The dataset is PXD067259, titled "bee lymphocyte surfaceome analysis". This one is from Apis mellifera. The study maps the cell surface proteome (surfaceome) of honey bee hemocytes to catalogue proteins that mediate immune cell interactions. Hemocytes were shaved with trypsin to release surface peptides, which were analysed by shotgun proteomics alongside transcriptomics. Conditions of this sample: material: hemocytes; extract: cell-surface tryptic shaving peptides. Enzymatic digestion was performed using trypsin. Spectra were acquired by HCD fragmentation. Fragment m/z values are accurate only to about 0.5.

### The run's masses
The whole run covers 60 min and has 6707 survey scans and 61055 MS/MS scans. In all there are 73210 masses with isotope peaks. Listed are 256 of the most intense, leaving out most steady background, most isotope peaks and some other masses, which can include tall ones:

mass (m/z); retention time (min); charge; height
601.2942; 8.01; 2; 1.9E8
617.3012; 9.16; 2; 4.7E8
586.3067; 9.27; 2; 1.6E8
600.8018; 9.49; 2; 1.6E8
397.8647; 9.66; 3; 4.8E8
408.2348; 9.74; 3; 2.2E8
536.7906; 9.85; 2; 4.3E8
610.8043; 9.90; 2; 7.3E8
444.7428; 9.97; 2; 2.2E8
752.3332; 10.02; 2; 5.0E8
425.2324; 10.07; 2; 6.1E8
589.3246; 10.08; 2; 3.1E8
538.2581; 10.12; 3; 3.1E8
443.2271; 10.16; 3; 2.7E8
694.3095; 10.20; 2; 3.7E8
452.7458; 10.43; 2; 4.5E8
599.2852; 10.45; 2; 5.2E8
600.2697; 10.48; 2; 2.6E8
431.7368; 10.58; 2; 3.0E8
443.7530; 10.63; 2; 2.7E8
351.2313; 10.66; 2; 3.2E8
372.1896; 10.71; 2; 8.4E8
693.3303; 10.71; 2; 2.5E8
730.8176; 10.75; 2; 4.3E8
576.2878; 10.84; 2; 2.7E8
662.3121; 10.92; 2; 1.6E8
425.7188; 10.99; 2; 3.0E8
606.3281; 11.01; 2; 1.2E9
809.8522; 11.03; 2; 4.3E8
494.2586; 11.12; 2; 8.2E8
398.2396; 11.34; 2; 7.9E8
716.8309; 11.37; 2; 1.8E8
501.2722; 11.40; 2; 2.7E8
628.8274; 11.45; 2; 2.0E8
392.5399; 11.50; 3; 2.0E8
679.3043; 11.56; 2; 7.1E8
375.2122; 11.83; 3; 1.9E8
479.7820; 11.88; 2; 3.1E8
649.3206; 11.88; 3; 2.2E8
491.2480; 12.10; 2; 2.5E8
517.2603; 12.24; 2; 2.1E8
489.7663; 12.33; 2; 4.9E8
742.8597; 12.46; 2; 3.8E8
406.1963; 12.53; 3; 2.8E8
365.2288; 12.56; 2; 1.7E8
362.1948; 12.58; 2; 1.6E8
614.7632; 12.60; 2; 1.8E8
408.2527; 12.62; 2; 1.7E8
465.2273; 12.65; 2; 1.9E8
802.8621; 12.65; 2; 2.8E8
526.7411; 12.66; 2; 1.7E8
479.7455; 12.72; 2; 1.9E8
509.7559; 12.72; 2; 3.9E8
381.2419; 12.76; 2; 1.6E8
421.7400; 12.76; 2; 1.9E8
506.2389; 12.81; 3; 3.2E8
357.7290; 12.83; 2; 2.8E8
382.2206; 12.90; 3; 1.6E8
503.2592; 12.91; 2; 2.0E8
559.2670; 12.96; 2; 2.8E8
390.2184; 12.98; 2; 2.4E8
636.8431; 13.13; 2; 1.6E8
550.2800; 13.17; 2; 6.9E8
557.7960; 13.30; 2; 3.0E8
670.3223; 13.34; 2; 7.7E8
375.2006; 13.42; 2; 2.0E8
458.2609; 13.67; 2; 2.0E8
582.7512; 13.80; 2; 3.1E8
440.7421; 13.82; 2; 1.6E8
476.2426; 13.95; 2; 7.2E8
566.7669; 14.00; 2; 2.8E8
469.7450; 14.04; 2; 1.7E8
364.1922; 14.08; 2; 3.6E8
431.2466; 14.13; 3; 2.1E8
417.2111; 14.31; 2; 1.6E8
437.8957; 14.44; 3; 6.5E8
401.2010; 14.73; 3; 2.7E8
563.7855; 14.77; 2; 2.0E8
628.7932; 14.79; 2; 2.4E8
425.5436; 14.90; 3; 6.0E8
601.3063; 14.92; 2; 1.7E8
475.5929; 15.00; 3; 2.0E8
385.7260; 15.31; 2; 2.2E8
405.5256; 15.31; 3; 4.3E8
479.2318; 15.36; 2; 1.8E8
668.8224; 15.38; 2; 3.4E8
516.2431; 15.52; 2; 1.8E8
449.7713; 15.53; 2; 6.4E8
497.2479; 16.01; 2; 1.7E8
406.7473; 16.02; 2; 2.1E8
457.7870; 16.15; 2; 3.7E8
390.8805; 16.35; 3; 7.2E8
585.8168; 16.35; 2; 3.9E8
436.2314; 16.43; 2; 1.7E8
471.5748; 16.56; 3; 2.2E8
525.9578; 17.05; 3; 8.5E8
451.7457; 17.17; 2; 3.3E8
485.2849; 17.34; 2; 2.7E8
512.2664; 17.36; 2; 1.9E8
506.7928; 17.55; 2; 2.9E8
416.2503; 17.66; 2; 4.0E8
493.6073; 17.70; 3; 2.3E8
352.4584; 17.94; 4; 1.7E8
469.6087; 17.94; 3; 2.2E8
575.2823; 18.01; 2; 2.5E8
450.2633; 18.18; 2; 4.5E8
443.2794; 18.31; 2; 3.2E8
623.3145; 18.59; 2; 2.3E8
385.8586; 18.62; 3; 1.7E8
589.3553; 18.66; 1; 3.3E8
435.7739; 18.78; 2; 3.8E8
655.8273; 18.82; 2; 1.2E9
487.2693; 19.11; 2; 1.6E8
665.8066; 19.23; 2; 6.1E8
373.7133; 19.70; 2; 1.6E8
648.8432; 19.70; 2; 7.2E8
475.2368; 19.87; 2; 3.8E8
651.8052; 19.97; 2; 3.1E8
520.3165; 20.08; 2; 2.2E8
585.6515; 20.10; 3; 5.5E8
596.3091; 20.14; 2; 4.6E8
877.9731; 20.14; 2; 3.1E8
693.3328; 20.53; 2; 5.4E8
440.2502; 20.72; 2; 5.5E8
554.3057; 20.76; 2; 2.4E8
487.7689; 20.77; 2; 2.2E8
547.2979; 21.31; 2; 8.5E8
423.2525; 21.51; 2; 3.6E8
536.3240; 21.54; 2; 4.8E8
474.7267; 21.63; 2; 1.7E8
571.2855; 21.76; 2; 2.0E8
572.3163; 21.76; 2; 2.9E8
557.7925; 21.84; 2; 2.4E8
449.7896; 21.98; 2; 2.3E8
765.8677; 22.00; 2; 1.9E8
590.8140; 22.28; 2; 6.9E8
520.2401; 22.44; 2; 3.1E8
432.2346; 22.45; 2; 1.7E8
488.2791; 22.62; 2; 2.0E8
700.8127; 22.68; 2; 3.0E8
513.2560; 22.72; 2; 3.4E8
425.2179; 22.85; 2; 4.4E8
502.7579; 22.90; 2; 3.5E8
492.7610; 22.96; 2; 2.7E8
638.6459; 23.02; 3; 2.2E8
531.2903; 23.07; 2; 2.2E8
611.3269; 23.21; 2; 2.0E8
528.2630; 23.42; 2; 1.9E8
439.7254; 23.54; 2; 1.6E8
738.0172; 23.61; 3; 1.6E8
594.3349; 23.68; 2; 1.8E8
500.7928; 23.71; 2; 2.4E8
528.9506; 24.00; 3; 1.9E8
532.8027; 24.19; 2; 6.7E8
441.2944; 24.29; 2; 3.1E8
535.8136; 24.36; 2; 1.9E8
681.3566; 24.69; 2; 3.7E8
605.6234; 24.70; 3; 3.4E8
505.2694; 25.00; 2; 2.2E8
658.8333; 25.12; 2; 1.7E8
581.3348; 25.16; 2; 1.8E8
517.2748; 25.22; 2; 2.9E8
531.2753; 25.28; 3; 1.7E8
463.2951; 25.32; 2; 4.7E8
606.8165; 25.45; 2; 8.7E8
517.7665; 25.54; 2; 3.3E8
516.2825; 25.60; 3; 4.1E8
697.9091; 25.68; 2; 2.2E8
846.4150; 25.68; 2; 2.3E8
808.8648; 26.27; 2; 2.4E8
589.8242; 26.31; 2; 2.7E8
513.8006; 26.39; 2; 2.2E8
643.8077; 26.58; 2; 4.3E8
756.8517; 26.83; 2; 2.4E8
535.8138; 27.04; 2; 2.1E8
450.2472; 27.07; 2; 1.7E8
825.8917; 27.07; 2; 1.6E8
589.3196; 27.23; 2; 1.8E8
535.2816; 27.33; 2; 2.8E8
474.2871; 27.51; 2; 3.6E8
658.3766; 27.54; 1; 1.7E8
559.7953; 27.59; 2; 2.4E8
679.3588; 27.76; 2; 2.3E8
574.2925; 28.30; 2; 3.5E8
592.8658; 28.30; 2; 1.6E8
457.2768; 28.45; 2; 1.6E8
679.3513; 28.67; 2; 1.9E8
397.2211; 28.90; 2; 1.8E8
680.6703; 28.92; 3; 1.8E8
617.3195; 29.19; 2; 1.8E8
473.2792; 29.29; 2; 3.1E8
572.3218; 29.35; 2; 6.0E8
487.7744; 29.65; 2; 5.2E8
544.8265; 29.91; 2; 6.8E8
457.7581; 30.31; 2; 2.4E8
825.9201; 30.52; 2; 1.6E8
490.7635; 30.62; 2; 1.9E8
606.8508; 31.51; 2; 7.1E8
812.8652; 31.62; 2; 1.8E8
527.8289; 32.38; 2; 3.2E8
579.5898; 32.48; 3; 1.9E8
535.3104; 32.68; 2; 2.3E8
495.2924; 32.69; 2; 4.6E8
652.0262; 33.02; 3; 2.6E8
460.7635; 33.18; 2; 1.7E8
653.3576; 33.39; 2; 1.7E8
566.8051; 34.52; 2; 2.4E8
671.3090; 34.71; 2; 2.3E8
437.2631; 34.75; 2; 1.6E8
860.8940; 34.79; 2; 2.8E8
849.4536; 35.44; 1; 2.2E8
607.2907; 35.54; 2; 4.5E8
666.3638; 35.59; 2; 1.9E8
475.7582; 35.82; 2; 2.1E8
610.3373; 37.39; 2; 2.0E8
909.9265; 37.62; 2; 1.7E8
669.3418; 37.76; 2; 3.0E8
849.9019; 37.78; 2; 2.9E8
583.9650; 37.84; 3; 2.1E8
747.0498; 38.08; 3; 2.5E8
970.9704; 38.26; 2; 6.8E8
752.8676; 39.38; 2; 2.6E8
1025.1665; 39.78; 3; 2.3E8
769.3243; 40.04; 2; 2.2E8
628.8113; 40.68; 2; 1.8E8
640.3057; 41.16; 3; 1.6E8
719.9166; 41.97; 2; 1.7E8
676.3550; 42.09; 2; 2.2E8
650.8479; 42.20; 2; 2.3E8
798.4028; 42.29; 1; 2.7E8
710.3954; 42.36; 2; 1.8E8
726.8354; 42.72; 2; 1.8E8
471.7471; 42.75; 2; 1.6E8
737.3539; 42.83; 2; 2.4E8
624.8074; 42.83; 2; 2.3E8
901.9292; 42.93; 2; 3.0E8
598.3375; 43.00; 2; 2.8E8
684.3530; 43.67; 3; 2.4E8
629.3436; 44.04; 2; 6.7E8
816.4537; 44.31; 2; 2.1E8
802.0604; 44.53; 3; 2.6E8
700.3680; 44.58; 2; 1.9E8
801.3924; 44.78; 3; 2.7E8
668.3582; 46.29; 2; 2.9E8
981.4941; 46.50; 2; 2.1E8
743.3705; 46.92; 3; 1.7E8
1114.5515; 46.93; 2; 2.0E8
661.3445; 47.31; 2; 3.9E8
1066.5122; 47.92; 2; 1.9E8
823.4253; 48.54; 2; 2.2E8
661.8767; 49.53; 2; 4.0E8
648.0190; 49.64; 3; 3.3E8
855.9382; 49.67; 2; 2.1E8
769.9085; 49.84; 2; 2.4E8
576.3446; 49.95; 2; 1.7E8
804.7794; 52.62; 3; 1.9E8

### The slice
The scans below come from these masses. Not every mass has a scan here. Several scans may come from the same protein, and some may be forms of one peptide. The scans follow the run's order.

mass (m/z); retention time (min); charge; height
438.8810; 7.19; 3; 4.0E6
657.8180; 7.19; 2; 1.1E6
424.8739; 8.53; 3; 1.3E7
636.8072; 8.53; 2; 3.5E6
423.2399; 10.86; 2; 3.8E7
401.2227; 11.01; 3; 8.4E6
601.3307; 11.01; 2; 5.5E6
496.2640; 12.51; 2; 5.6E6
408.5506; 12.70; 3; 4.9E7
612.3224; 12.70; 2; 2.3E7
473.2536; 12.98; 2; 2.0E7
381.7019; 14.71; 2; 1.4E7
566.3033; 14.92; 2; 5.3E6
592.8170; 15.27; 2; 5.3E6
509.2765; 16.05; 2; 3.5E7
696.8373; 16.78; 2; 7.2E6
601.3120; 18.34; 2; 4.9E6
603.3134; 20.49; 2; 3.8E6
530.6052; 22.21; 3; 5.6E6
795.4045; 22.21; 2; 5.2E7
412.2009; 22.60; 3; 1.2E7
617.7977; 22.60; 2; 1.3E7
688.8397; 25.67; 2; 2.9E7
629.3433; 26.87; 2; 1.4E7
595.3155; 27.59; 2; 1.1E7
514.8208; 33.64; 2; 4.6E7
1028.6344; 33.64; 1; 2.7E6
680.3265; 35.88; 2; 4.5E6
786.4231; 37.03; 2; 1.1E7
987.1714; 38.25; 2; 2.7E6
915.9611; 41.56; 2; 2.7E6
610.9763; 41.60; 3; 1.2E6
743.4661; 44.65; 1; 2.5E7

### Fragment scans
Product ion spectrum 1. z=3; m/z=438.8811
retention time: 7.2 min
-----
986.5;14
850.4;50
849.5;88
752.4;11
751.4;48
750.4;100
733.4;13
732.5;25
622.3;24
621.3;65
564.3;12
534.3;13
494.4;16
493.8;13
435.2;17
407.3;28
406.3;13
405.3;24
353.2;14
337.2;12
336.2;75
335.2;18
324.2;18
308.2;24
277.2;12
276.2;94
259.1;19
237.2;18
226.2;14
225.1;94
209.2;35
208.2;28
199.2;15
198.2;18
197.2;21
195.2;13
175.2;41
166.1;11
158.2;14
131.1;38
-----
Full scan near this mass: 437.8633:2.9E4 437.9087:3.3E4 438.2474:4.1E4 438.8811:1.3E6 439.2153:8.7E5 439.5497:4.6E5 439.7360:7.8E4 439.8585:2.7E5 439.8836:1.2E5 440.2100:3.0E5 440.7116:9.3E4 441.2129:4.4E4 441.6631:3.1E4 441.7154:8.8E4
Fragment ions: 175.2 y1 +R; 276.2 y2 +T; 405.3 y3 +E; 534.3 y4 +E; 621.3 y5 +S; 750.4 y6 +E; 849.5 y7 +V; 986.5 y8 +H; 493.8 y8++; 158.2 y1-NH3; 259.1 y2-NH3; 225.1 b2-NH3; 622.3 y5 iso1; 751.4 y6 iso1; 850.4 y7 iso1
Peptide candidates: {"LQSHVESEETR": "almost certain, 99%"}

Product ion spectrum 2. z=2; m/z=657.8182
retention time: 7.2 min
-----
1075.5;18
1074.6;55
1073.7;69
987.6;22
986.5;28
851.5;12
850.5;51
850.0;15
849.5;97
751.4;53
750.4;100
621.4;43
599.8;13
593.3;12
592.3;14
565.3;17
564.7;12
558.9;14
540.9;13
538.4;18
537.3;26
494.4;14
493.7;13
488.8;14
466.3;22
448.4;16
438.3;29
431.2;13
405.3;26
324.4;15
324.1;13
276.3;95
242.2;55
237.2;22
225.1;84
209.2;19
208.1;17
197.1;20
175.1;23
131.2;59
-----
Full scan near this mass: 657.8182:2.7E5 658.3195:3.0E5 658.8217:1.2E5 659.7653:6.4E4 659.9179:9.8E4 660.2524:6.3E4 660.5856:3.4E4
The same neutral mass as scan 1, at another charge and at about the same time. Shared peaks include scan 1's y1, y2, y3, y5, y6, y7, y8 and y8++.
Fragment ions: 175.1 y1 +R; 276.3 y2 +T; 405.3 y3 +E; 621.4 y5 +SE; 750.4 y6 +E; 849.5 y7 +V; 986.5 y8 +H; 493.7 y8++; 1073.7 y9 +S; 242.2 b2 +LQ; 466.3 b4 +SH; 565.3 b5 +V; 592.3 y10-H2O++; 225.1 b2-NH3; 448.4 b4-H2O; 438.3 a4; 537.3 y9++ or a5; 751.4 y6 iso1; 987.6 y8 iso1; 1074.6 y9 iso1
Peptide candidates: {"LQSHVESEETR": "almost certain, 99%"}

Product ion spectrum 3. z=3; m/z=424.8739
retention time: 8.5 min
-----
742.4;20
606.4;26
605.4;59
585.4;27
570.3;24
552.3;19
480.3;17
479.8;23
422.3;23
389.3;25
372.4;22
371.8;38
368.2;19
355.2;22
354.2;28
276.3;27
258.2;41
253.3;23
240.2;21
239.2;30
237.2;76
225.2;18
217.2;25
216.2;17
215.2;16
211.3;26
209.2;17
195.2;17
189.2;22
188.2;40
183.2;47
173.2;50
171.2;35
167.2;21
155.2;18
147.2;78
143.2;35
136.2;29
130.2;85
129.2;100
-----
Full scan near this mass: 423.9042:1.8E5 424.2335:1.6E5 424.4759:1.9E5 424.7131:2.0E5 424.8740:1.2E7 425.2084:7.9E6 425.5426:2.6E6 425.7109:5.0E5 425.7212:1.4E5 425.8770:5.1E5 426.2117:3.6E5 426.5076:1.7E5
Fragment ions: 147.2 y1 +K; 276.3 y2 +E; 389.3 y3 +L; 195.2 y3++; 605.4 y5 +SE; 742.4 y6 +H; 371.8 y6++; 422.3 y7++ +T; 479.8 y8++ +D; 216.2 b2 +NT; 129.2 y1-H2O; 188.2 a2; 606.4 y5 iso1
Peptide candidates: {"NTVDTHSELEK": "almost certain, 99%"}

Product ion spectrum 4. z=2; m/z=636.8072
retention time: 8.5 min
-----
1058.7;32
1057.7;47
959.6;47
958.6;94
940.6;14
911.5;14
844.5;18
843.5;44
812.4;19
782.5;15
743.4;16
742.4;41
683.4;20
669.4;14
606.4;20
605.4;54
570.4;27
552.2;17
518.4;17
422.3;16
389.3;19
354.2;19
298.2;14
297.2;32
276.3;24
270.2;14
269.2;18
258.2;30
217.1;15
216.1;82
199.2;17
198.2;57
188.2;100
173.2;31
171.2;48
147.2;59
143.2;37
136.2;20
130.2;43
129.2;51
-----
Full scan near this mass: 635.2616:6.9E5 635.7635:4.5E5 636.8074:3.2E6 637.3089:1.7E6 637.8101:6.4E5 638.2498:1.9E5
Same neutral mass as scan 3, in a different charge state and at about the same time. Shared peaks include scan 3's b2, y1, y2, y3, y5, y6 and y7++.
Fragment ions: 147.2 y1 +K; 276.3 y2 +E; 389.3 y3 +L; 518.4 y4 +E; 605.4 y5 +S; 742.4 y6 +H; 843.5 y7 +T; 422.3 y7++; 958.6 y8 +D; 1057.7 y9 +V; 216.1 b2 +NT; 129.2 y1-H2O; 258.2 y2-H2O; 940.6 y8-H2O; 198.2 b2-H2O; 297.2 b3-H2O; 188.2 a2; 606.4 y5 iso1; 743.4 y6 iso1; 844.5 y7 iso1; 959.6 y8 iso1; 1058.7 y9 iso1
Peptide candidates: {"NTVDTHSELEK": "almost certain, 99%"}

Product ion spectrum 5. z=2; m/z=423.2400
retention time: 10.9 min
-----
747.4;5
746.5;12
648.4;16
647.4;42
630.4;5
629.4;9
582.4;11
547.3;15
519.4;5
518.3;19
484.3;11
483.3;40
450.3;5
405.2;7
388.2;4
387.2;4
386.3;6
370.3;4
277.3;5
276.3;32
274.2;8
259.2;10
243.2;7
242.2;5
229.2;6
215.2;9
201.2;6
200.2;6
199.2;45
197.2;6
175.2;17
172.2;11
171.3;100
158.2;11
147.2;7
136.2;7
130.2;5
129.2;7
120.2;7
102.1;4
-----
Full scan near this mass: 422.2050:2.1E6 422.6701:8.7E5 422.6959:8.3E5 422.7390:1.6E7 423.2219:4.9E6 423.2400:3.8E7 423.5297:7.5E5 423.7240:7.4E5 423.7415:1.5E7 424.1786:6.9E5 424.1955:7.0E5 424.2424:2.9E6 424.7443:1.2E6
Fragment ions: 175.2 y1 +R; 276.3 y2 +T; 405.2 y3 +E; 518.3 y4 +L; 647.4 y5 +E; 746.5 y6 +V; 199.2 b2 +VV; 158.2 y1-NH3; 259.2 y2-NH3; 388.2 y3-NH3; 629.4 y5-H2O; 171.3 a2; 519.4 y4 iso1; 648.4 y5 iso1; 747.4 y6 iso1
Peptide candidates: {"VVELETR": "almost certain, 99%"}

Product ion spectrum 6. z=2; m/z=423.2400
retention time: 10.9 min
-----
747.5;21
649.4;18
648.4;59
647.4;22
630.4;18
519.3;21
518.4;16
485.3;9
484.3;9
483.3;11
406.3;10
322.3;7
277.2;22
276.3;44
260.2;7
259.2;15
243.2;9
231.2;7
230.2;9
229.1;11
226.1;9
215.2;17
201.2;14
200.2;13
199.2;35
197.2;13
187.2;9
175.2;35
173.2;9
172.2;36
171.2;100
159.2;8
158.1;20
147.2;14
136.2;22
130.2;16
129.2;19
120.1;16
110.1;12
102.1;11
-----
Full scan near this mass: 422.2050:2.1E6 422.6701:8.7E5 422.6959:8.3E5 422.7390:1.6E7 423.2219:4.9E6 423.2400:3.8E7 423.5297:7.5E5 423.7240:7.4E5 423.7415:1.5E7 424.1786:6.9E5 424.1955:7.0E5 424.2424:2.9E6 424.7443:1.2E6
Same precursor as scan 5 and at about the same time. The peaks in common include scan 5's b2, y1, y2, y4 and y5.
Fragment ions: 175.2 y1 +R; 276.3 y2 +T; 518.4 y4 +LE; 647.4 y5 +E; 199.2 b2 +VV; 158.1 y1-NH3; 259.2 y2-NH3; 630.4 y5-NH3; 171.2 a2
Peptide candidates: {"VVELETR": "highly likely, 85%"}

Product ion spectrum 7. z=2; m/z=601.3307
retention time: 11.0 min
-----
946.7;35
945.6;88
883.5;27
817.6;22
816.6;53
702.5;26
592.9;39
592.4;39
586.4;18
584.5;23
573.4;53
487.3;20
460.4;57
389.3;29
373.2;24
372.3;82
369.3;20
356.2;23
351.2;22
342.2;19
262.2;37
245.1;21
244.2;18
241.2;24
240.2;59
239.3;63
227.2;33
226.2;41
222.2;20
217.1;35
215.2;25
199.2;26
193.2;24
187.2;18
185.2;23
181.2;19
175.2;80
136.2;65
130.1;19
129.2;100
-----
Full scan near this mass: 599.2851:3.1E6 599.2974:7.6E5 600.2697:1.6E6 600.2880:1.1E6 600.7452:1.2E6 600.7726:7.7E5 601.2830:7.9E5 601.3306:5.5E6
Fragment ions: 175.2 y1 +R; 389.3 y3 +TL; 460.4 y4 +A; 573.4 y5 +I; 702.5 y6 +E; 816.6 y7 +N; 945.6 y8 +E; 239.3 b2-H2O; 369.3 b3-NH3; 592.4 precursor-H2O++; 817.6 y7 iso1; 946.7 y8 iso1
Peptide candidates: {"QKENEIATLR": "almost certain, 99%"}

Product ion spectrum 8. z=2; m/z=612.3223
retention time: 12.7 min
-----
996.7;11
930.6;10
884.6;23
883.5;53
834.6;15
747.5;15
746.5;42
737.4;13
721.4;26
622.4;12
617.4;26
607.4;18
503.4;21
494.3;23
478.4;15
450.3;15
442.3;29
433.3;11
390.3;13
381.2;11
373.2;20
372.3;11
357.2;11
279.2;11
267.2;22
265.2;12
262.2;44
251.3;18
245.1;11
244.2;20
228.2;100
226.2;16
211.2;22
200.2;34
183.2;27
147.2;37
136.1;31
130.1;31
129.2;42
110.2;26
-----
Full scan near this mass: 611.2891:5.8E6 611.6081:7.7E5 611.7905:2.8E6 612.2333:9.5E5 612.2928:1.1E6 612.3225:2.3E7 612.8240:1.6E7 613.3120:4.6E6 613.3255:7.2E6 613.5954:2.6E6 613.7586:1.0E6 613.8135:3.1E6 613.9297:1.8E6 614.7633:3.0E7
Fragment ions: 147.2 y1 +K; 262.2 y2 +D; 390.3 y3 +Q; 503.4 y4 +L; 617.4 y5 +N; 746.5 y6 +E; 883.5 y7 +H; 442.3 y7++; 996.7 y8 +I; 228.2 b2 +LN; 478.4 b4 +IH; 607.4 b5 +E; 721.4 b6 +N; 834.6 b7 +L; 129.2 y1-H2O; 244.2 y2-H2O; 372.3 y3-H2O; 373.2 y3-NH3; 433.3 y7-H2O++; 211.2 b2-NH3; 200.2 a2; 450.3 a4; 110.2 immonium H; 747.5 y6 iso1; 884.6 y7 iso1
Peptide candidates: {"LNIHENLQDK": "almost certain, 99%"}

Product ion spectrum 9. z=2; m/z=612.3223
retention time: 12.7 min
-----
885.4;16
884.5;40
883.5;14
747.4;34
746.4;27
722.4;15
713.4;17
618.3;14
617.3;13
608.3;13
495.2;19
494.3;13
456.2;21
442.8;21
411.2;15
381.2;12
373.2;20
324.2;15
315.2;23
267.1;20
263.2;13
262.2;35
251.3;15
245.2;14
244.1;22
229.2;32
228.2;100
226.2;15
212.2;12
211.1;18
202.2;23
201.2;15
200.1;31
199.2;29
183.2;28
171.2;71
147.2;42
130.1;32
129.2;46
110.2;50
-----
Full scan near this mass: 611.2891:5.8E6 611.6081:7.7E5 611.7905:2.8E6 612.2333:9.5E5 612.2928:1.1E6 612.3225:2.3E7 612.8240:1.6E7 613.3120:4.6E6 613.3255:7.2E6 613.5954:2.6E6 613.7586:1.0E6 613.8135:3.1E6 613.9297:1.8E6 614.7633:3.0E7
Same precursor as scan 8 and at about the same time. Recurring here: that scan's b2, y1, y2, y5, y6 and y7.
Fragment ions: 147.2 y1 +K; 262.2 y2 +D; 617.3 y5 +NLQ; 746.4 y6 +E; 883.5 y7 +H; 228.2 b2 +LN; 129.2 y1-H2O; 244.1 y2-H2O; 373.2 y3-NH3; 211.1 b2-NH3; 324.2 b3-NH3; 200.1 a2; 110.2 immonium H
Peptide candidates: {"LNIHENLQDK": "almost certain, 99%"}

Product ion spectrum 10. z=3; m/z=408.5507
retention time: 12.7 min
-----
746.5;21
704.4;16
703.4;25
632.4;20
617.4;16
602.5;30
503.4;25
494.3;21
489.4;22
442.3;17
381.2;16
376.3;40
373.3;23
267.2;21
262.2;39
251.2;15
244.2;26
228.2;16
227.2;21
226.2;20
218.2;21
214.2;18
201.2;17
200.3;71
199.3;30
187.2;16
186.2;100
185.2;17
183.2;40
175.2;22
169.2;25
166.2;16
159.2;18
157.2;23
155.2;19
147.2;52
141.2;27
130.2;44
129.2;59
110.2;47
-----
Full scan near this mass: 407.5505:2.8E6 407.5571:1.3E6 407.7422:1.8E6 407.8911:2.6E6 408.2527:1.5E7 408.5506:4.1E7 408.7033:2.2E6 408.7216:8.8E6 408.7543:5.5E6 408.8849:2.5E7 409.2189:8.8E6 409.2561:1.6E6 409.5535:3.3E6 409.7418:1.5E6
The same neutral mass as scan 8, in a different charge state and at about the same time. The peaks in common include that scan's y1, y2, y4, y5, y6 and y7++.
Fragment ions: 147.2 y1 +K; 262.2 y2 +D; 503.4 y4 +LQ; 617.4 y5 +N; 746.5 y6 +E; 442.3 y7++ +H; 129.2 y1-H2O; 244.2 y2-H2O; 373.3 y3-NH3; 703.4 b6-H2O; 200.3 a2; 110.2 immonium H
Peptide candidates: {"LNIHENLQDK": "almost certain, 99%"}

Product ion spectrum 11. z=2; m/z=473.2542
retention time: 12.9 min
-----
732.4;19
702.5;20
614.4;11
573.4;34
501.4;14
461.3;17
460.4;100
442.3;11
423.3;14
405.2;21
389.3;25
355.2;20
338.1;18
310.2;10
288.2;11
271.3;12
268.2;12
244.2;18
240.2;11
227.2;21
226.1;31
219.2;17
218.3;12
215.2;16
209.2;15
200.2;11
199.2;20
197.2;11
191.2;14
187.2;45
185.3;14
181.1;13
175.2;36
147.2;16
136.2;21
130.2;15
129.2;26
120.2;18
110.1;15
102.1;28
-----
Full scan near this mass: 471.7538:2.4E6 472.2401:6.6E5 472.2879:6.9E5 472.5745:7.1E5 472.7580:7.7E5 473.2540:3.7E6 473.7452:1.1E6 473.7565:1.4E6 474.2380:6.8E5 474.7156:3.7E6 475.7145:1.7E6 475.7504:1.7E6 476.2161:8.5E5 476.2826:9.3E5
Compared with scan 7, the neutral mass is about 256.15 Da lighter. Shared peaks include scan 7's y1, y3, y4, y5 and y6.
Fragment ions: 175.2 y1 +R; 288.2 y2 +L; 389.3 y3 +T; 460.4 y4 +A; 573.4 y5 +I; 702.5 y6 +E; 244.2 b2 +EN; 271.3 y2-NH3; 442.3 y4-H2O; 226.1 b2-H2O; 355.2 b3-H2O; 102.1 a1; 461.3 y4 iso1
Peptide candidates: {"ENEIATLR": "almost certain, 99%"}

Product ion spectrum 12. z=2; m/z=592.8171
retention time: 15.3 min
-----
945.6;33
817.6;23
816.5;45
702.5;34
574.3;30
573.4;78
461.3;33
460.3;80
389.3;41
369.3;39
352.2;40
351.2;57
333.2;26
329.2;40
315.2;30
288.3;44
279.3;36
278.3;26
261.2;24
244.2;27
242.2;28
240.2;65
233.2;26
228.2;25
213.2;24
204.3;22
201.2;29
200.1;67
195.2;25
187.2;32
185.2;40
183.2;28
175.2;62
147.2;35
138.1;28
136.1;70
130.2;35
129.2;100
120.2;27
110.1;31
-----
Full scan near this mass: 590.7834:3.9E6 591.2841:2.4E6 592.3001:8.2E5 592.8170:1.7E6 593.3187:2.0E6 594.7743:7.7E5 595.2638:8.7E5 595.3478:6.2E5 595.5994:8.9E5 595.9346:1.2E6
Compared with scan 7, this peptide measures about 17.03 Da lighter. The peaks in common include that scan's y1, y3, y4, y5, y6, y7 and y8.
Fragment ions: 175.2 y1 +R; 288.3 y2 +L; 389.3 y3 +T; 460.3 y4 +A; 573.4 y5 +I; 702.5 y6 +E; 816.5 y7 +N; 945.6 y8 +E; 240.2 b2 +(pyro)-QK; 369.3 b3 +E; 278.3 y5-H2O++; 351.2 b3-H2O; 461.3 y4 iso1; 574.3 y5 iso1; 817.6 y7 iso1
Peptide candidates: {"(pyro)-QKENEIATLR": "almost certain, 99%"}

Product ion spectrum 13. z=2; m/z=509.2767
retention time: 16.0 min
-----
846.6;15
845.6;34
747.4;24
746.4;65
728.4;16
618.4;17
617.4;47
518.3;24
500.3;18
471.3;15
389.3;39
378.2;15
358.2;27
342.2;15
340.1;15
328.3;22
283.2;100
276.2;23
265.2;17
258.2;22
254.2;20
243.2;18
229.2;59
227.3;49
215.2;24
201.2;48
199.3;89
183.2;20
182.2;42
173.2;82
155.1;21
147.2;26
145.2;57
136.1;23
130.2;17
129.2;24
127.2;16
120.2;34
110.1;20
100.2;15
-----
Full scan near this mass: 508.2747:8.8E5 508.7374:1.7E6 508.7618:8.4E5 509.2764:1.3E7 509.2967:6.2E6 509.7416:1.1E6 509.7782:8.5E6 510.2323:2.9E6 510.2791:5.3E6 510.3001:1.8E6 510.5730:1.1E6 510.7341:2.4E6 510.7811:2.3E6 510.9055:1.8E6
Fragment ions: 147.2 y1 +K; 276.2 y2 +E; 389.3 y3 +L; 518.3 y4 +E; 617.4 y5 +V; 746.4 y6 +E; 845.6 y7 +V; 173.2 b2 +AT; 129.2 y1-H2O; 258.2 y2-H2O; 728.4 y6-H2O; 155.1 b2-H2O; 254.2 b3-H2O; 145.2 a2; 618.4 y5 iso1; 747.4 y6 iso1; 846.6 y7 iso1
Peptide candidates: {"ATVEVELEK": "almost certain, 99%"}

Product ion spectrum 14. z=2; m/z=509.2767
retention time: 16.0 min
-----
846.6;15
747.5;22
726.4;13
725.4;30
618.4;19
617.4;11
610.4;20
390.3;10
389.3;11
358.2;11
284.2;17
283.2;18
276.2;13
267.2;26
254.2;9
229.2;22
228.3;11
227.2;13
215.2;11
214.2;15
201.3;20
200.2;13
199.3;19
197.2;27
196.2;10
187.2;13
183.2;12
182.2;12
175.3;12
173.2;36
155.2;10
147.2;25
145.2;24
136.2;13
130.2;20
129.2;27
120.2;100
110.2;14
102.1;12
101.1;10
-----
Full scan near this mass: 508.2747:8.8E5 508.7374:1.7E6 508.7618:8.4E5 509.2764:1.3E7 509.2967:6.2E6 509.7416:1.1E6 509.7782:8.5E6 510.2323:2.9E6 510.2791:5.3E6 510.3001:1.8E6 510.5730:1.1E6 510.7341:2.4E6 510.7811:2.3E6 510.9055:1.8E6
The same precursor as scan 13 and at about the same time. Recurring here: scan 13's b2, y1, y2, y3 and y5.
Fragment ions: 147.2 y1 +K; 276.2 y2 +E; 389.3 y3 +L; 617.4 y5 +VE; 173.2 b2 +AT; 129.2 y1-H2O; 155.2 b2-H2O; 254.2 b3-H2O; 145.2 a2
Peptide candidates: {"ATVEVELEK": "almost certain, 99%"}

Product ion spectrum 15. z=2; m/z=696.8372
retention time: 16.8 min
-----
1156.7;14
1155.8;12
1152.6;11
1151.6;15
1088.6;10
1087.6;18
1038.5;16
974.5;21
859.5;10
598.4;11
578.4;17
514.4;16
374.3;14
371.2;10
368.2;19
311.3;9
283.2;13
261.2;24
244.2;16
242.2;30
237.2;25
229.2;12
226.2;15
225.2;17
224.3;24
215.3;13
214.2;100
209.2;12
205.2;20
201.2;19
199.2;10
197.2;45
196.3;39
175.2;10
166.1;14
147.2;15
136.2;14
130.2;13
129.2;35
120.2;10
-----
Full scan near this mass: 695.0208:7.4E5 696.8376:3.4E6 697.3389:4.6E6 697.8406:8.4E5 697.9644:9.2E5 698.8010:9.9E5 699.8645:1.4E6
Fragment ions: 147.2 y1 +K; 261.2 y2 +N; 374.3 y3 +L; 578.4 y5 +GM(ox); 1038.5 y9; 1151.6 y10 +I; 242.2 b2 +QI; 129.2 y1-H2O; 244.2 y2-NH3; 224.3 b2-H2O; 214.2 a2; 1152.6 y10 iso1
Peptide candidates: {"QIIDDTEGM(ox)LNK": "almost certain, 99%"}

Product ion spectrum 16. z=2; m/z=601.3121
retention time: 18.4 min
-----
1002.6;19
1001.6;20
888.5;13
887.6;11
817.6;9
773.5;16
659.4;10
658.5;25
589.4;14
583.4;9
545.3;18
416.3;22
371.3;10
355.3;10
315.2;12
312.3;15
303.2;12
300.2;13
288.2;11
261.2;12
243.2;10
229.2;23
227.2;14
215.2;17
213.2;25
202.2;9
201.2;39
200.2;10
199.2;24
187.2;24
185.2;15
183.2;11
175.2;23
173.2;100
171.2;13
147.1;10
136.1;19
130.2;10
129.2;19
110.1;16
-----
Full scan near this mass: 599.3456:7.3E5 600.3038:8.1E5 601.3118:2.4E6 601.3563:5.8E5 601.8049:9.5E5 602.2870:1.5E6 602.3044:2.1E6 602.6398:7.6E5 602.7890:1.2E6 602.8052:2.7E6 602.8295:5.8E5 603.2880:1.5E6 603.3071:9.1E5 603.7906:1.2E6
Fragment ions: 175.2 y1 +R; 303.2 y2 +Q; 416.3 y3 +I; 545.3 y4 +E; 658.5 y5 +L; 773.5 y6 +D; 887.6 y7 +N; 1001.6 y8 +N; 201.2 b2 +SL; 315.2 b3 +N; 183.2 b2-H2O; 173.2 a2; 659.4 y5 iso1
Peptide candidates: {"SLNNDLEIQR": "almost certain, 99%"}

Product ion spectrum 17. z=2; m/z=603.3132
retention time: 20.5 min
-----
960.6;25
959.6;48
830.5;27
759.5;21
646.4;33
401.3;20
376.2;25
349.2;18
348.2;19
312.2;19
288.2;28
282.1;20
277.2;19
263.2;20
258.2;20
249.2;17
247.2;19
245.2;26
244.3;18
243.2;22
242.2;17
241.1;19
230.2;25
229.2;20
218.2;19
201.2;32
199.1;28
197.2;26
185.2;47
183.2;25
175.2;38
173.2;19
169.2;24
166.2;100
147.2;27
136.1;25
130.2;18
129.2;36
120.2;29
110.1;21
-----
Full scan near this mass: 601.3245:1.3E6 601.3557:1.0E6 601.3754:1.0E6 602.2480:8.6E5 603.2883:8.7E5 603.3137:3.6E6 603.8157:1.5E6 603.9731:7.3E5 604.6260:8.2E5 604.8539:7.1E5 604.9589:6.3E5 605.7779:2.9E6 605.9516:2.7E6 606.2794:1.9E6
Fragment ions: 175.2 y1 +R; 288.2 y2 +L; 646.4 y6; 759.5 y7 +L; 830.5 y8 +A; 959.6 y9 +E; 247.2 b2 +VM(ox); 376.2 b3 +E; 229.2 b2-H2O; 348.2 a3; 960.6 y9 iso1
Peptide candidates: {"VM(ox)EALSAAELR": "almost certain, 99%"}

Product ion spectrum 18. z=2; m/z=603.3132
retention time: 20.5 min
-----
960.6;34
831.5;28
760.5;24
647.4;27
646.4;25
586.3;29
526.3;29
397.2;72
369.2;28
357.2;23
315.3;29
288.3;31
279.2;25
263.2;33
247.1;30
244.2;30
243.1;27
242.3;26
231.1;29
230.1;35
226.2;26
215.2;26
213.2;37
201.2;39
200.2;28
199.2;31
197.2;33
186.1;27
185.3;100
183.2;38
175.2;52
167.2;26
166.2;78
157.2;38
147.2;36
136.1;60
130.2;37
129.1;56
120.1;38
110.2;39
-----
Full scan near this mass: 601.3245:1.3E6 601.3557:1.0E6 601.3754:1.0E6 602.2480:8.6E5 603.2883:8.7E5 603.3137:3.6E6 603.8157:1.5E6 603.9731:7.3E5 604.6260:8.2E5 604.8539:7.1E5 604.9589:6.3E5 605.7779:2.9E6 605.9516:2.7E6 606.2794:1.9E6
Same precursor as scan 17 and at about the same time. Shared peaks include scan 17's b2, y1, y2 and y6.
Fragment ions: 175.2 y1 +R; 288.3 y2 +L; 646.4 y6; 247.1 b2 +VM(ox); 647.4 b6; 157.2 y1-H2O
Peptide candidates: {"VM(ox)EALSAAELR": "more likely than not, 70%", "LSAAM(ox)AGVNEVK": "less likely, 10%", "ELKNYENAPK": "less likely, 5%"}
Different peptides fit this precursor.

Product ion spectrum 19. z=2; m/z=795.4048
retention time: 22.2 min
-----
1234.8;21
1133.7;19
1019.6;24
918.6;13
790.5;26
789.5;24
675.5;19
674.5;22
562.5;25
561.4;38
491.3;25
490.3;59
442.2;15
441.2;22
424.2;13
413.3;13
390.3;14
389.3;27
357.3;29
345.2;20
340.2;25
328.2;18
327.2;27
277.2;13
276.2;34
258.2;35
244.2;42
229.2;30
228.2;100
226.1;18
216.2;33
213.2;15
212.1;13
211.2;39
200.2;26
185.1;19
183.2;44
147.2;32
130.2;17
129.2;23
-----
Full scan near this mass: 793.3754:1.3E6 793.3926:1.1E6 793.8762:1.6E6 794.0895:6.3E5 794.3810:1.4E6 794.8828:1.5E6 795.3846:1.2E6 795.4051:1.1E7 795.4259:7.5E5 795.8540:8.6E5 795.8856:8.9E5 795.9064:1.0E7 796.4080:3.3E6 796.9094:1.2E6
Fragment ions: 147.2 y1 +K; 276.2 y2 +E; 389.3 y3 +L; 490.3 y4 +T; 561.4 y5 +A; 674.5 y6 +L; 789.5 y7 +D; 228.2 b2 +LN; 357.3 b3 +E; 129.2 y1-H2O; 258.2 y2-H2O; 211.2 b2-NH3; 340.2 b3-NH3; 441.2 b4-NH3; 200.2 a2; 491.3 y4 iso1
Peptide candidates: {"LNETNTQDLATLEK": "almost certain, 99%"}

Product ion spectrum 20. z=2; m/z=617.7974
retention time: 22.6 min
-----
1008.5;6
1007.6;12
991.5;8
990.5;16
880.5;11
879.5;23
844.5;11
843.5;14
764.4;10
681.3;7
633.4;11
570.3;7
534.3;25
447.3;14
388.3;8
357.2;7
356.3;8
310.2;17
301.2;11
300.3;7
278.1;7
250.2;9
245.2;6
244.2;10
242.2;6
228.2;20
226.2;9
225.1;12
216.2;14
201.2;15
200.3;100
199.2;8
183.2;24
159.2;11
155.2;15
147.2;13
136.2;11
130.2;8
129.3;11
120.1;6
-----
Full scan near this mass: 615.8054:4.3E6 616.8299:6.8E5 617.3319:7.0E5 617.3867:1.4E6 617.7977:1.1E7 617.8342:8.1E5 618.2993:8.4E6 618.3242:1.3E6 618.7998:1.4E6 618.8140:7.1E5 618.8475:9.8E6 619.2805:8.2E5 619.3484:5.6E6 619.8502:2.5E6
Fragment ions: 147.2 y1 +K; 310.2 y2 +Y; 447.3 y3 +H; 534.3 y4 +S; 633.4 y5 +V; 764.4 y6 +M; 879.5 y7 +D; 1007.6 y8 +Q; 228.2 b2 +NL; 356.3 b3 +Q; 129.3 y1-H2O; 990.5 y8-NH3; 200.3 a2; 136.2 immonium Y; 880.5 y7 iso1; 991.5 y8-NH3 iso1; 1008.5 y8 iso1
Peptide candidates: {"NLQDMVSHYK": "almost certain, 99%"}

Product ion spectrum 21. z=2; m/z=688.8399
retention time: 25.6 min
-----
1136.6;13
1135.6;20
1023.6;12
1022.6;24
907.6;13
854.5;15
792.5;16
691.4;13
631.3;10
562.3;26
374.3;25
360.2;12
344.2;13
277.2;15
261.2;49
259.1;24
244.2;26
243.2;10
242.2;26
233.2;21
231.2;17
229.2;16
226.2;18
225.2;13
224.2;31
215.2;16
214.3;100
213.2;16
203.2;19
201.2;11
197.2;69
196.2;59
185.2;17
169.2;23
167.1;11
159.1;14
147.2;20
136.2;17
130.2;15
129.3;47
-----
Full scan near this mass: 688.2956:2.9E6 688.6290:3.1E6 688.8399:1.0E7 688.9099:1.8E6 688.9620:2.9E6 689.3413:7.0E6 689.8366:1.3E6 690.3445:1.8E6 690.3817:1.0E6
Relative to scan 15, this peptide measures about 15.99 Da lighter. Shared peaks include that scan's b2, y1, y2 and y3. Shifted by that mass: scan 15's y5 to 562.3, y9 to 1022.6, y10 to 1135.6.
Fragment ions: 147.2 y1 +K; 261.2 y2 +N; 374.3 y3 +L; 562.3 y5 +GM; 691.4 y6 +E; 792.5 y7 +T; 907.6 y8 +D; 1022.6 y9 +D; 1135.6 y10 +I; 242.2 b2 +QI; 129.3 y1-H2O; 244.2 y2-NH3; 224.2 b2-H2O; 854.5 b8-H2O; 214.3 a2; 1023.6 y9 iso1; 1136.6 y10 iso1
Peptide candidates: {"QIIDDTEGMLNK": "almost certain, 99%"}

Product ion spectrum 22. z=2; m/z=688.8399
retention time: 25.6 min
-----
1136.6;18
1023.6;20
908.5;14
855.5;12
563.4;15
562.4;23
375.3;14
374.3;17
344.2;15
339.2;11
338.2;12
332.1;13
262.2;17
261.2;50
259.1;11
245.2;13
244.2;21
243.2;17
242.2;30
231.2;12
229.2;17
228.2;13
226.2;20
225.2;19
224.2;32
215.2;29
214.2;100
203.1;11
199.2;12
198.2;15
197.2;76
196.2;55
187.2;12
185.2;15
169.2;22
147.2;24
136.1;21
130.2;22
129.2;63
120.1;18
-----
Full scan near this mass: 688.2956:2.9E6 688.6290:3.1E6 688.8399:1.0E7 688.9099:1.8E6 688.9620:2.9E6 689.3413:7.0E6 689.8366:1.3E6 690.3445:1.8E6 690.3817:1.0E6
Same precursor as scan 21 and at about the same time. Shared peaks include scan 21's b2, y1, y2, y3 and y5.
Fragment ions: 147.2 y1 +K; 261.2 y2 +N; 374.3 y3 +L; 562.4 y5 +GM; 242.2 b2 +QI; 129.2 y1-H2O; 244.2 y2-NH3; 224.2 b2-H2O; 338.2 b3-NH3; 855.5 b8-NH3; 214.2 a2
Peptide candidates: {"QIIDDTEGMLNK": "highly likely, 90%"}

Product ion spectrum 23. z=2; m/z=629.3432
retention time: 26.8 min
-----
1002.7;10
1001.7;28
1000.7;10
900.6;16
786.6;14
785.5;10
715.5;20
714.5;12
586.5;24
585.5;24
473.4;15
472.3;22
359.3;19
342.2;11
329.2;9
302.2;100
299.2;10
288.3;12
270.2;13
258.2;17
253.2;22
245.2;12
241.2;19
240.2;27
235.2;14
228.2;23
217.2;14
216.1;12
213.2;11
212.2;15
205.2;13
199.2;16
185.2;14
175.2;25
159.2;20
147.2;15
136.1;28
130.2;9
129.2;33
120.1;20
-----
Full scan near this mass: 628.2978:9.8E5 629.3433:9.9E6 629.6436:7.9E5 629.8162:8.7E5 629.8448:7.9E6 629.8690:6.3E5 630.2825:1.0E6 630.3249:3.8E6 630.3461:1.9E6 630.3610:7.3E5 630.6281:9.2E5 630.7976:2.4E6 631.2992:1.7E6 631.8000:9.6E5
Fragment ions: 175.2 y1 +R; 288.3 y2 +L; 472.3 y4 +LA; 585.5 y5 +L; 714.5 y6 +E; 785.5 y7 +A; 1000.7 y9 +TN; 258.2 b2 +EQ; 786.6 b7; 270.2 y2-H2O; 240.2 b2-H2O; 342.2 b3-NH3; 359.3 y3 or b3
Peptide candidates: {"EQTNAELLALR": "almost certain, 99%"}

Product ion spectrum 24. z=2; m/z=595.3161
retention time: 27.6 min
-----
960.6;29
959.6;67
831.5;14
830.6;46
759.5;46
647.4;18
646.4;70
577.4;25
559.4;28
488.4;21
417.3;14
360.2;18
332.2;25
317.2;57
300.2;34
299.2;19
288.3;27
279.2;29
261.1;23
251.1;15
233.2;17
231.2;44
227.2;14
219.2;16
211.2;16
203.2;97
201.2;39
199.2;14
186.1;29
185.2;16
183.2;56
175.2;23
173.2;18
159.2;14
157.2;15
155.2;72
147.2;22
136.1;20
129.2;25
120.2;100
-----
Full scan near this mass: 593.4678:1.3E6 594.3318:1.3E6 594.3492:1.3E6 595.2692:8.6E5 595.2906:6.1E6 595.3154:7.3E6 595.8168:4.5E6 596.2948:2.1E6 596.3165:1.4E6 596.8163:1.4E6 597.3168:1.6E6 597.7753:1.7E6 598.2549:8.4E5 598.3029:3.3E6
Against scan 17, this peptide measures about 15.99 Da lighter. Shared peaks include that scan's y1, y2, y6, y7, y8 and y9. Moved by the same mass: scan 17's b2 to 231.2, b3 to 360.2.
Fragment ions: 175.2 y1 +R; 288.3 y2 +L; 417.3 y3 +E; 488.4 y4 +A; 559.4 y5 +A; 646.4 y6 +S; 759.5 y7 +L; 830.6 y8 +A; 959.6 y9 +E; 231.2 b2 +VM; 360.2 b3 +E; 157.2 y1-H2O; 203.2 a2; 332.2 a3; 647.4 y6 iso1; 831.5 y8 iso1; 960.6 y9 iso1
Peptide candidates: {"VMEALSAAELR": "almost certain, 99%"}

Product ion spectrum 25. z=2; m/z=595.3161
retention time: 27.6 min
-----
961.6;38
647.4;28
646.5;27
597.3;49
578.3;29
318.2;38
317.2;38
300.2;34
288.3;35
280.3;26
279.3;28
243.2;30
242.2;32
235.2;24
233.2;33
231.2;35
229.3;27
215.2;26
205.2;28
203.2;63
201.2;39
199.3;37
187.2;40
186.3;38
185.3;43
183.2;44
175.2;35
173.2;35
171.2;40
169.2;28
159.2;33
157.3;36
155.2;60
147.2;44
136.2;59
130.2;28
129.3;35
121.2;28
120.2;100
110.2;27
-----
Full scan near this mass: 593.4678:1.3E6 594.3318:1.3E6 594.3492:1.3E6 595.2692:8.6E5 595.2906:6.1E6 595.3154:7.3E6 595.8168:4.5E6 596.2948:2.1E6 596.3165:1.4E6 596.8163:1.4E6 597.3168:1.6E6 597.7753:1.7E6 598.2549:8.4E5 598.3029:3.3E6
The same precursor as scan 24 and at about the same time. Shared peaks include scan 24's b2, y1, y2 and y6.
Fragment ions: 175.2 y1 +R; 288.3 y2 +L; 646.5 y6; 231.2 b2 +VM; 203.2 a2
Peptide candidates: {"VMEALSAAELR": "highly likely, 90%"}

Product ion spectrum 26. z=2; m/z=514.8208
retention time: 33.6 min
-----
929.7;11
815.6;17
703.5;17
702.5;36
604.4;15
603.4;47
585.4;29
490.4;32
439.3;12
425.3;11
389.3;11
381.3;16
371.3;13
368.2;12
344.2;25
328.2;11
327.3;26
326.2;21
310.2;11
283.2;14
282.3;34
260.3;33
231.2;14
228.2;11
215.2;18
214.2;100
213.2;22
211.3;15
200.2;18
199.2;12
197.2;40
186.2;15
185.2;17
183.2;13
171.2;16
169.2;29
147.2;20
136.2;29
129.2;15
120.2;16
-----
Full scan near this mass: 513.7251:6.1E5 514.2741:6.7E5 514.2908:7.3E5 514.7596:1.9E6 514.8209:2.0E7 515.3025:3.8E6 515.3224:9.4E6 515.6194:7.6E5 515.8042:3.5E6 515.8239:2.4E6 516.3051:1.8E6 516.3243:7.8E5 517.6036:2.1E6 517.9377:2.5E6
Fragment ions: 147.2 y1 +K; 260.3 y2 +L; 389.3 y3 +E; 490.4 y4 +T; 603.4 y5 +L; 702.5 y6 +V; 815.6 y7 +I; 929.7 y8 +N; 214.2 b2 +VN; 327.3 b3 +I; 129.2 y1-H2O; 371.3 y3-H2O; 585.4 y5-H2O; 197.2 b2-NH3; 310.2 b3-NH3; 604.4 y5 iso1; 703.5 y6 iso1
Peptide candidates: {"VNIVLTELK": "almost certain, 99%"}

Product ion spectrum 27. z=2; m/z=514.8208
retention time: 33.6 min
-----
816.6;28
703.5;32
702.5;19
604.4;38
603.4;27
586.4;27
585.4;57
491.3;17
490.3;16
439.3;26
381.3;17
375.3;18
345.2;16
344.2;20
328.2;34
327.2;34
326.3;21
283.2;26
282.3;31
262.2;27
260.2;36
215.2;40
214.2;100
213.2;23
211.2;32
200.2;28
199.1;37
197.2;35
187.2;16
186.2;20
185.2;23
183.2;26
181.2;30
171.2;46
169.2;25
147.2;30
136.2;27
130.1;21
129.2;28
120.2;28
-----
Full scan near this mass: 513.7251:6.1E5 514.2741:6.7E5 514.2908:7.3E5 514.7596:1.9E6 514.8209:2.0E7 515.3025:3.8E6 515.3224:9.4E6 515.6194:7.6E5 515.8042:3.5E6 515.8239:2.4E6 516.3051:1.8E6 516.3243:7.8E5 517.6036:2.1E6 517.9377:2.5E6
The same precursor as scan 26 and at about the same time. Recurring here: that scan's b2, b3, y1, y2, y4, y5 and y6.
Fragment ions: 147.2 y1 +K; 260.2 y2 +L; 490.3 y4 +TE; 603.4 y5 +L; 702.5 y6 +V; 214.2 b2 +VN; 327.2 b3 +I; 129.2 y1-H2O; 197.2 b2-NH3
Peptide candidates: {"VNIVLTELK": "almost certain, 99%"}

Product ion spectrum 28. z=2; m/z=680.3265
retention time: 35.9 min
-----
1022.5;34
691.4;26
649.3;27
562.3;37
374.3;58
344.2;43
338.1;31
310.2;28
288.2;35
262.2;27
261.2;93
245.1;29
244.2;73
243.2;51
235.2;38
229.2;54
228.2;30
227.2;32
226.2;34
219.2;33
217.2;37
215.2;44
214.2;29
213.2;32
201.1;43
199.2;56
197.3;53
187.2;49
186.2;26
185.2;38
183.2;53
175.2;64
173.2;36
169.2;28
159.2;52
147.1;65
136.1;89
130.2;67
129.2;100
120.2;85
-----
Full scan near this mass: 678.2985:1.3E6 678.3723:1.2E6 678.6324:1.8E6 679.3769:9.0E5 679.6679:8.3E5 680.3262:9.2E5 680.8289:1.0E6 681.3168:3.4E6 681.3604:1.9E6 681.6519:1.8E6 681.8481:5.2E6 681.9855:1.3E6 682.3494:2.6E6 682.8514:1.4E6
Compared with scan 21, this peptide measures about 17.03 Da lighter. Recurring here: that scan's y1, y2, y3, y5, y6 and y9.
Fragment ions: 147.1 y1 +K; 261.2 y2 +N; 374.3 y3 +L; 562.3 y5 +GM; 691.4 y6 +E; 1022.5 y9 +DDT; 338.1 b3 +(pyro)-QII; 129.2 y1-H2O; 243.2 y2-H2O; 197.3 a2; 310.2 a3
Peptide candidates: {"(pyro)-QIIDDTEGMLNK": "almost certain, 99%"}

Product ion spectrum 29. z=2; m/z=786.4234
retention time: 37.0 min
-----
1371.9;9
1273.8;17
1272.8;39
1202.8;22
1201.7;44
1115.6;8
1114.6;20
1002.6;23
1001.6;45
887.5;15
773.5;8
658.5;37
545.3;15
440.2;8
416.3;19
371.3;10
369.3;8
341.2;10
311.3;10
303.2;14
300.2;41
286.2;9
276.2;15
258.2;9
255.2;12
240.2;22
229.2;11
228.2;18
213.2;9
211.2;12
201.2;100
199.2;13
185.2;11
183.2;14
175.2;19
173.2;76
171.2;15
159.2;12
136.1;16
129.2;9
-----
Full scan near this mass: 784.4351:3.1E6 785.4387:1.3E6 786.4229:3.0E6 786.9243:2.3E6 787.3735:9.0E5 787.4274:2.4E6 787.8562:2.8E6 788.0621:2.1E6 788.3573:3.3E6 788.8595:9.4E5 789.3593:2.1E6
Compared with scan 16, the neutral mass is about 370.22 Da heavier. Recurring here: that scan's y1, y2, y3, y4, y5, y6, y7 and y8.
Fragment ions: 175.2 y1 +R; 303.2 y2 +Q; 416.3 y3 +I; 545.3 y4 +E; 658.5 y5 +L; 773.5 y6 +D; 887.5 y7 +N; 1001.6 y8 +N; 1114.6 y9 +L; 1201.7 y10 +S; 1272.8 y11 +A; 1371.9 y12 +V; 201.2 b2 +SL; 300.2 b3 +V; 371.3 b4 +A; 286.2 y2-NH3; 183.2 b2-H2O; 440.2 b5-H2O; 173.2 a2; 1002.6 y8 iso1; 1115.6 y9 iso1; 1202.8 y10 iso1; 1273.8 y11 iso1
Peptide candidates: {"SLVASLNNDLEIQR": "almost certain, 99%"}

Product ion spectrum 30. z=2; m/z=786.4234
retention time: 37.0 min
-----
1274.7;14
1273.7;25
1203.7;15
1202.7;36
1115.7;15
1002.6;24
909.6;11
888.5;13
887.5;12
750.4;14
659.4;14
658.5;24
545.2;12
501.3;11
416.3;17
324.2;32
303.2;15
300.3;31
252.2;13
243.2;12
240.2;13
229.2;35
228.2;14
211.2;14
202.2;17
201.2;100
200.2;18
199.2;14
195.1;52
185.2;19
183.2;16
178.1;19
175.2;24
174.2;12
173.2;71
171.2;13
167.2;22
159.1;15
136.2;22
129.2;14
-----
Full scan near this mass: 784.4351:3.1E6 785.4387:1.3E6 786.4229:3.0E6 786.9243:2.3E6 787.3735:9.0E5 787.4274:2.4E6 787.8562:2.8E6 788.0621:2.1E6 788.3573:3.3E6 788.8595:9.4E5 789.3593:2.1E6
Same precursor as scan 29 and at about the same time. Shared peaks include scan 29's b2, b3, y1, y2, y3, y4, y5 and y7.
Fragment ions: 175.2 y1 +R; 303.2 y2 +Q; 416.3 y3 +I; 545.2 y4 +E; 658.5 y5 +L; 887.5 y7 +ND; 501.3 y8++ +N; 201.2 b2 +SL; 300.3 b3 +V; 183.2 b2-H2O; 173.2 a2
Peptide candidates: {"SLVASLNNDLEIQR": "almost certain, 99%"}

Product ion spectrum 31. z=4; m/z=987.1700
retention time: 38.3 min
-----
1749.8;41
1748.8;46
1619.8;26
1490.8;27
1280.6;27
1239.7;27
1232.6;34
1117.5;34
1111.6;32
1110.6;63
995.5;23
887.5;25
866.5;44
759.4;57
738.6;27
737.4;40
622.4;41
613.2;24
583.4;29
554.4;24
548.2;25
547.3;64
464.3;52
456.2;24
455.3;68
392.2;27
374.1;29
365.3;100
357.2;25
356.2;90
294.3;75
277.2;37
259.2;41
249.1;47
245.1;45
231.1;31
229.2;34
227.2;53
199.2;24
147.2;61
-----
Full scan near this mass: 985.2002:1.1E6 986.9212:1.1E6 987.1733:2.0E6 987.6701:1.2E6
Fragment ions: 147.2 y1 +K; 294.3 y2 +F; 365.3 y3 +A; 464.3 y4 +V; 622.4 y6 +SA; 737.4 y7 +D; 866.5 y8 +E; 995.5 y9 +E; 1110.6 y10 +D; 1239.7 y11 +E; 547.3 b4; 759.4 b6 +PD; 887.5 b7 +Q; 1117.5 b9 +DD; 1232.6 b10 +D; 1490.8 b12 +EE; 1619.8 b13 +E; 1748.8 b14 +E; 277.2 y2-NH3; 548.2 b4 iso1; 1111.6 y10 iso1; 1749.8 b14 iso1
Peptide candidates: {"FRENPDQDDDEEEEKPEEVVEFEDEEDSAVAFK picked at isotope +1": "highly likely, 85%"}

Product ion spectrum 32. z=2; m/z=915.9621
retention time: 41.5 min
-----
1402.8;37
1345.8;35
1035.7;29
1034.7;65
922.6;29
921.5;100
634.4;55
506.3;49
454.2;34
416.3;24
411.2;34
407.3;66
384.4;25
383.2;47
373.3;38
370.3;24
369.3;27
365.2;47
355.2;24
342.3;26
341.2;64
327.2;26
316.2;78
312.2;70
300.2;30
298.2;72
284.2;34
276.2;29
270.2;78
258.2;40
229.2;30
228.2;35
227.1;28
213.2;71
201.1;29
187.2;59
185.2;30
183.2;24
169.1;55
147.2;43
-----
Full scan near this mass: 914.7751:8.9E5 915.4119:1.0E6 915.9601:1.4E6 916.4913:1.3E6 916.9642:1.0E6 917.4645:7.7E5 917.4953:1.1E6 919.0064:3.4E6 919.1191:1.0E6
Fragment ions: 147.2 y1 +K; 276.2 y2 +E; 407.3 y3 +M; 506.3 y4 +V; 634.4 y5 +Q; 921.5 y8 +TSV; 1034.7 y9 +I; 1345.8 y12 +PDV; 1402.8 y13 +G; 187.2 b2 +EG; 316.2 b3 +E; 169.1 b2-H2O; 298.2 b3-H2O; 922.6 y8 iso1; 1035.7 y9 iso1
Peptide candidates: {"EGELGPDVITSVQVMEK": "almost certain, 99%"}

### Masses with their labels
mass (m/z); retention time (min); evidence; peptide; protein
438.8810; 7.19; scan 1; LQSHVESEETR; Kinectin isoform X1 (A0A7M7L2R2)
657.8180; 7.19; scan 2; LQSHVESEETR; Kinectin isoform X1 (A0A7M7L2R2)
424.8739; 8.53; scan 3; NTVDTHSELEK; Kinectin isoform X1 (A0A7M7L2R2)
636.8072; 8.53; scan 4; NTVDTHSELEK; Kinectin isoform X1 (A0A7M7L2R2)
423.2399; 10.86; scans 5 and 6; VVELETR; Kinectin isoform X1 (A0A7M7L2R2)
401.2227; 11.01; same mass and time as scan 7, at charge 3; QKENEIATLR; Kinectin isoform X1 (A0A7M7L2R2)
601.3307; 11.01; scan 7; QKENEIATLR; Kinectin isoform X1 (A0A7M7L2R2)
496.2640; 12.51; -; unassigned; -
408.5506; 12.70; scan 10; LNIHENLQDK; Kinectin isoform X1 (A0A7M7L2R2)
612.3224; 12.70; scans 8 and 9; LNIHENLQDK; Kinectin isoform X1 (A0A7M7L2R2)
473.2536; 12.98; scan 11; ENEIATLR; Kinectin isoform X1 (A0A7M7L2R2)
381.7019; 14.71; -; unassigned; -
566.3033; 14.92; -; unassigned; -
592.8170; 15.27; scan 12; (pyro)-QKENEIATLR; Kinectin isoform X1 (A0A7M7L2R2)
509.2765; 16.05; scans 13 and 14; ATVEVELEK; Kinectin isoform X1 (A0A7M7L2R2)
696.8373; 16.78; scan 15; QIIDDTEGM(ox)LNK; Kinectin isoform X1 (A0A7M7L2R2)
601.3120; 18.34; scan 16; SLNNDLEIQR; Kinectin isoform X1 (A0A7M7L2R2)
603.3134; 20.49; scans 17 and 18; VM(ox)EALSAAELR; Kinectin isoform X1 (A0A7M7L2R2)
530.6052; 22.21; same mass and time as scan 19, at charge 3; LNETNTQDLATLEK; Kinectin isoform X1 (A0A7M7L2R2)
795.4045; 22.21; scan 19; LNETNTQDLATLEK; Kinectin isoform X1 (A0A7M7L2R2)
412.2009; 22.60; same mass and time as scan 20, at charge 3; NLQDMVSHYK; Kinectin isoform X1 (A0A7M7L2R2)
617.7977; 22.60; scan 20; NLQDMVSHYK; Kinectin isoform X1 (A0A7M7L2R2)
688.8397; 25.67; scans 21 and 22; QIIDDTEGMLNK; Kinectin isoform X1 (A0A7M7L2R2)
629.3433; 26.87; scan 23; EQTNAELLALR; Kinectin isoform X1 (A0A7M7L2R2)
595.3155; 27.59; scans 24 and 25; VMEALSAAELR; Kinectin isoform X1 (A0A7M7L2R2)
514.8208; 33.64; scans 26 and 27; VNIVLTELK; Kinectin isoform X1 (A0A7M7L2R2)
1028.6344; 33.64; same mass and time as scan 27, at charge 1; VNIVLTELK; Kinectin isoform X1 (A0A7M7L2R2)
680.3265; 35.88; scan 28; (pyro)-QIIDDTEGMLNK; Kinectin isoform X1 (A0A7M7L2R2)
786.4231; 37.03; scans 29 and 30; SLVASLNNDLEIQR; Kinectin isoform X1 (A0A7M7L2R2)
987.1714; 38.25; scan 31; FRENPDQDDDEEEEKPEEVVEFEDEEDSAVAFK picked at isotope +1; Eukaryotic translation initiation factor 3 subunit C (A0A7M7GT58)
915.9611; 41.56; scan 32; EGELGPDVITSVQVMEK; Eukaryotic translation initiation factor 3 subunit C (A0A7M7GT58)
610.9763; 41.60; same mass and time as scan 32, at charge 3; EGELGPDVITSVQVMEK; Eukaryotic translation initiation factor 3 subunit C (A0A7M7GT58)
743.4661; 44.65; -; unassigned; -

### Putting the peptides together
- Scans 1, 2, 3, 4, 5, 6, 7, 8, 9, 10, 11, 12, 13, 14, 15, 16, 17, 19, 20, 21, 22, 23, 24, 25, 26, 27, 28, 29 and 30: 15 peptides of Kinectin isoform X1 (LOC409414, A0A7M7L2R2). These scans cover residues 867-880, 893-903, 957-965, 968-978, 982-1014, 1021-1030, 1040-1056, 1065-1075, 1080-1093 and 1113-1121 of its 1272 residues. Scan 18 may belong here too.
- Scans 31 and 32: 2 peptides of Eukaryotic translation initiation factor 3 subunit C (551184, A0A7M7GT58). These scans cover residues 156-188 and 504-520 of its 892 residues.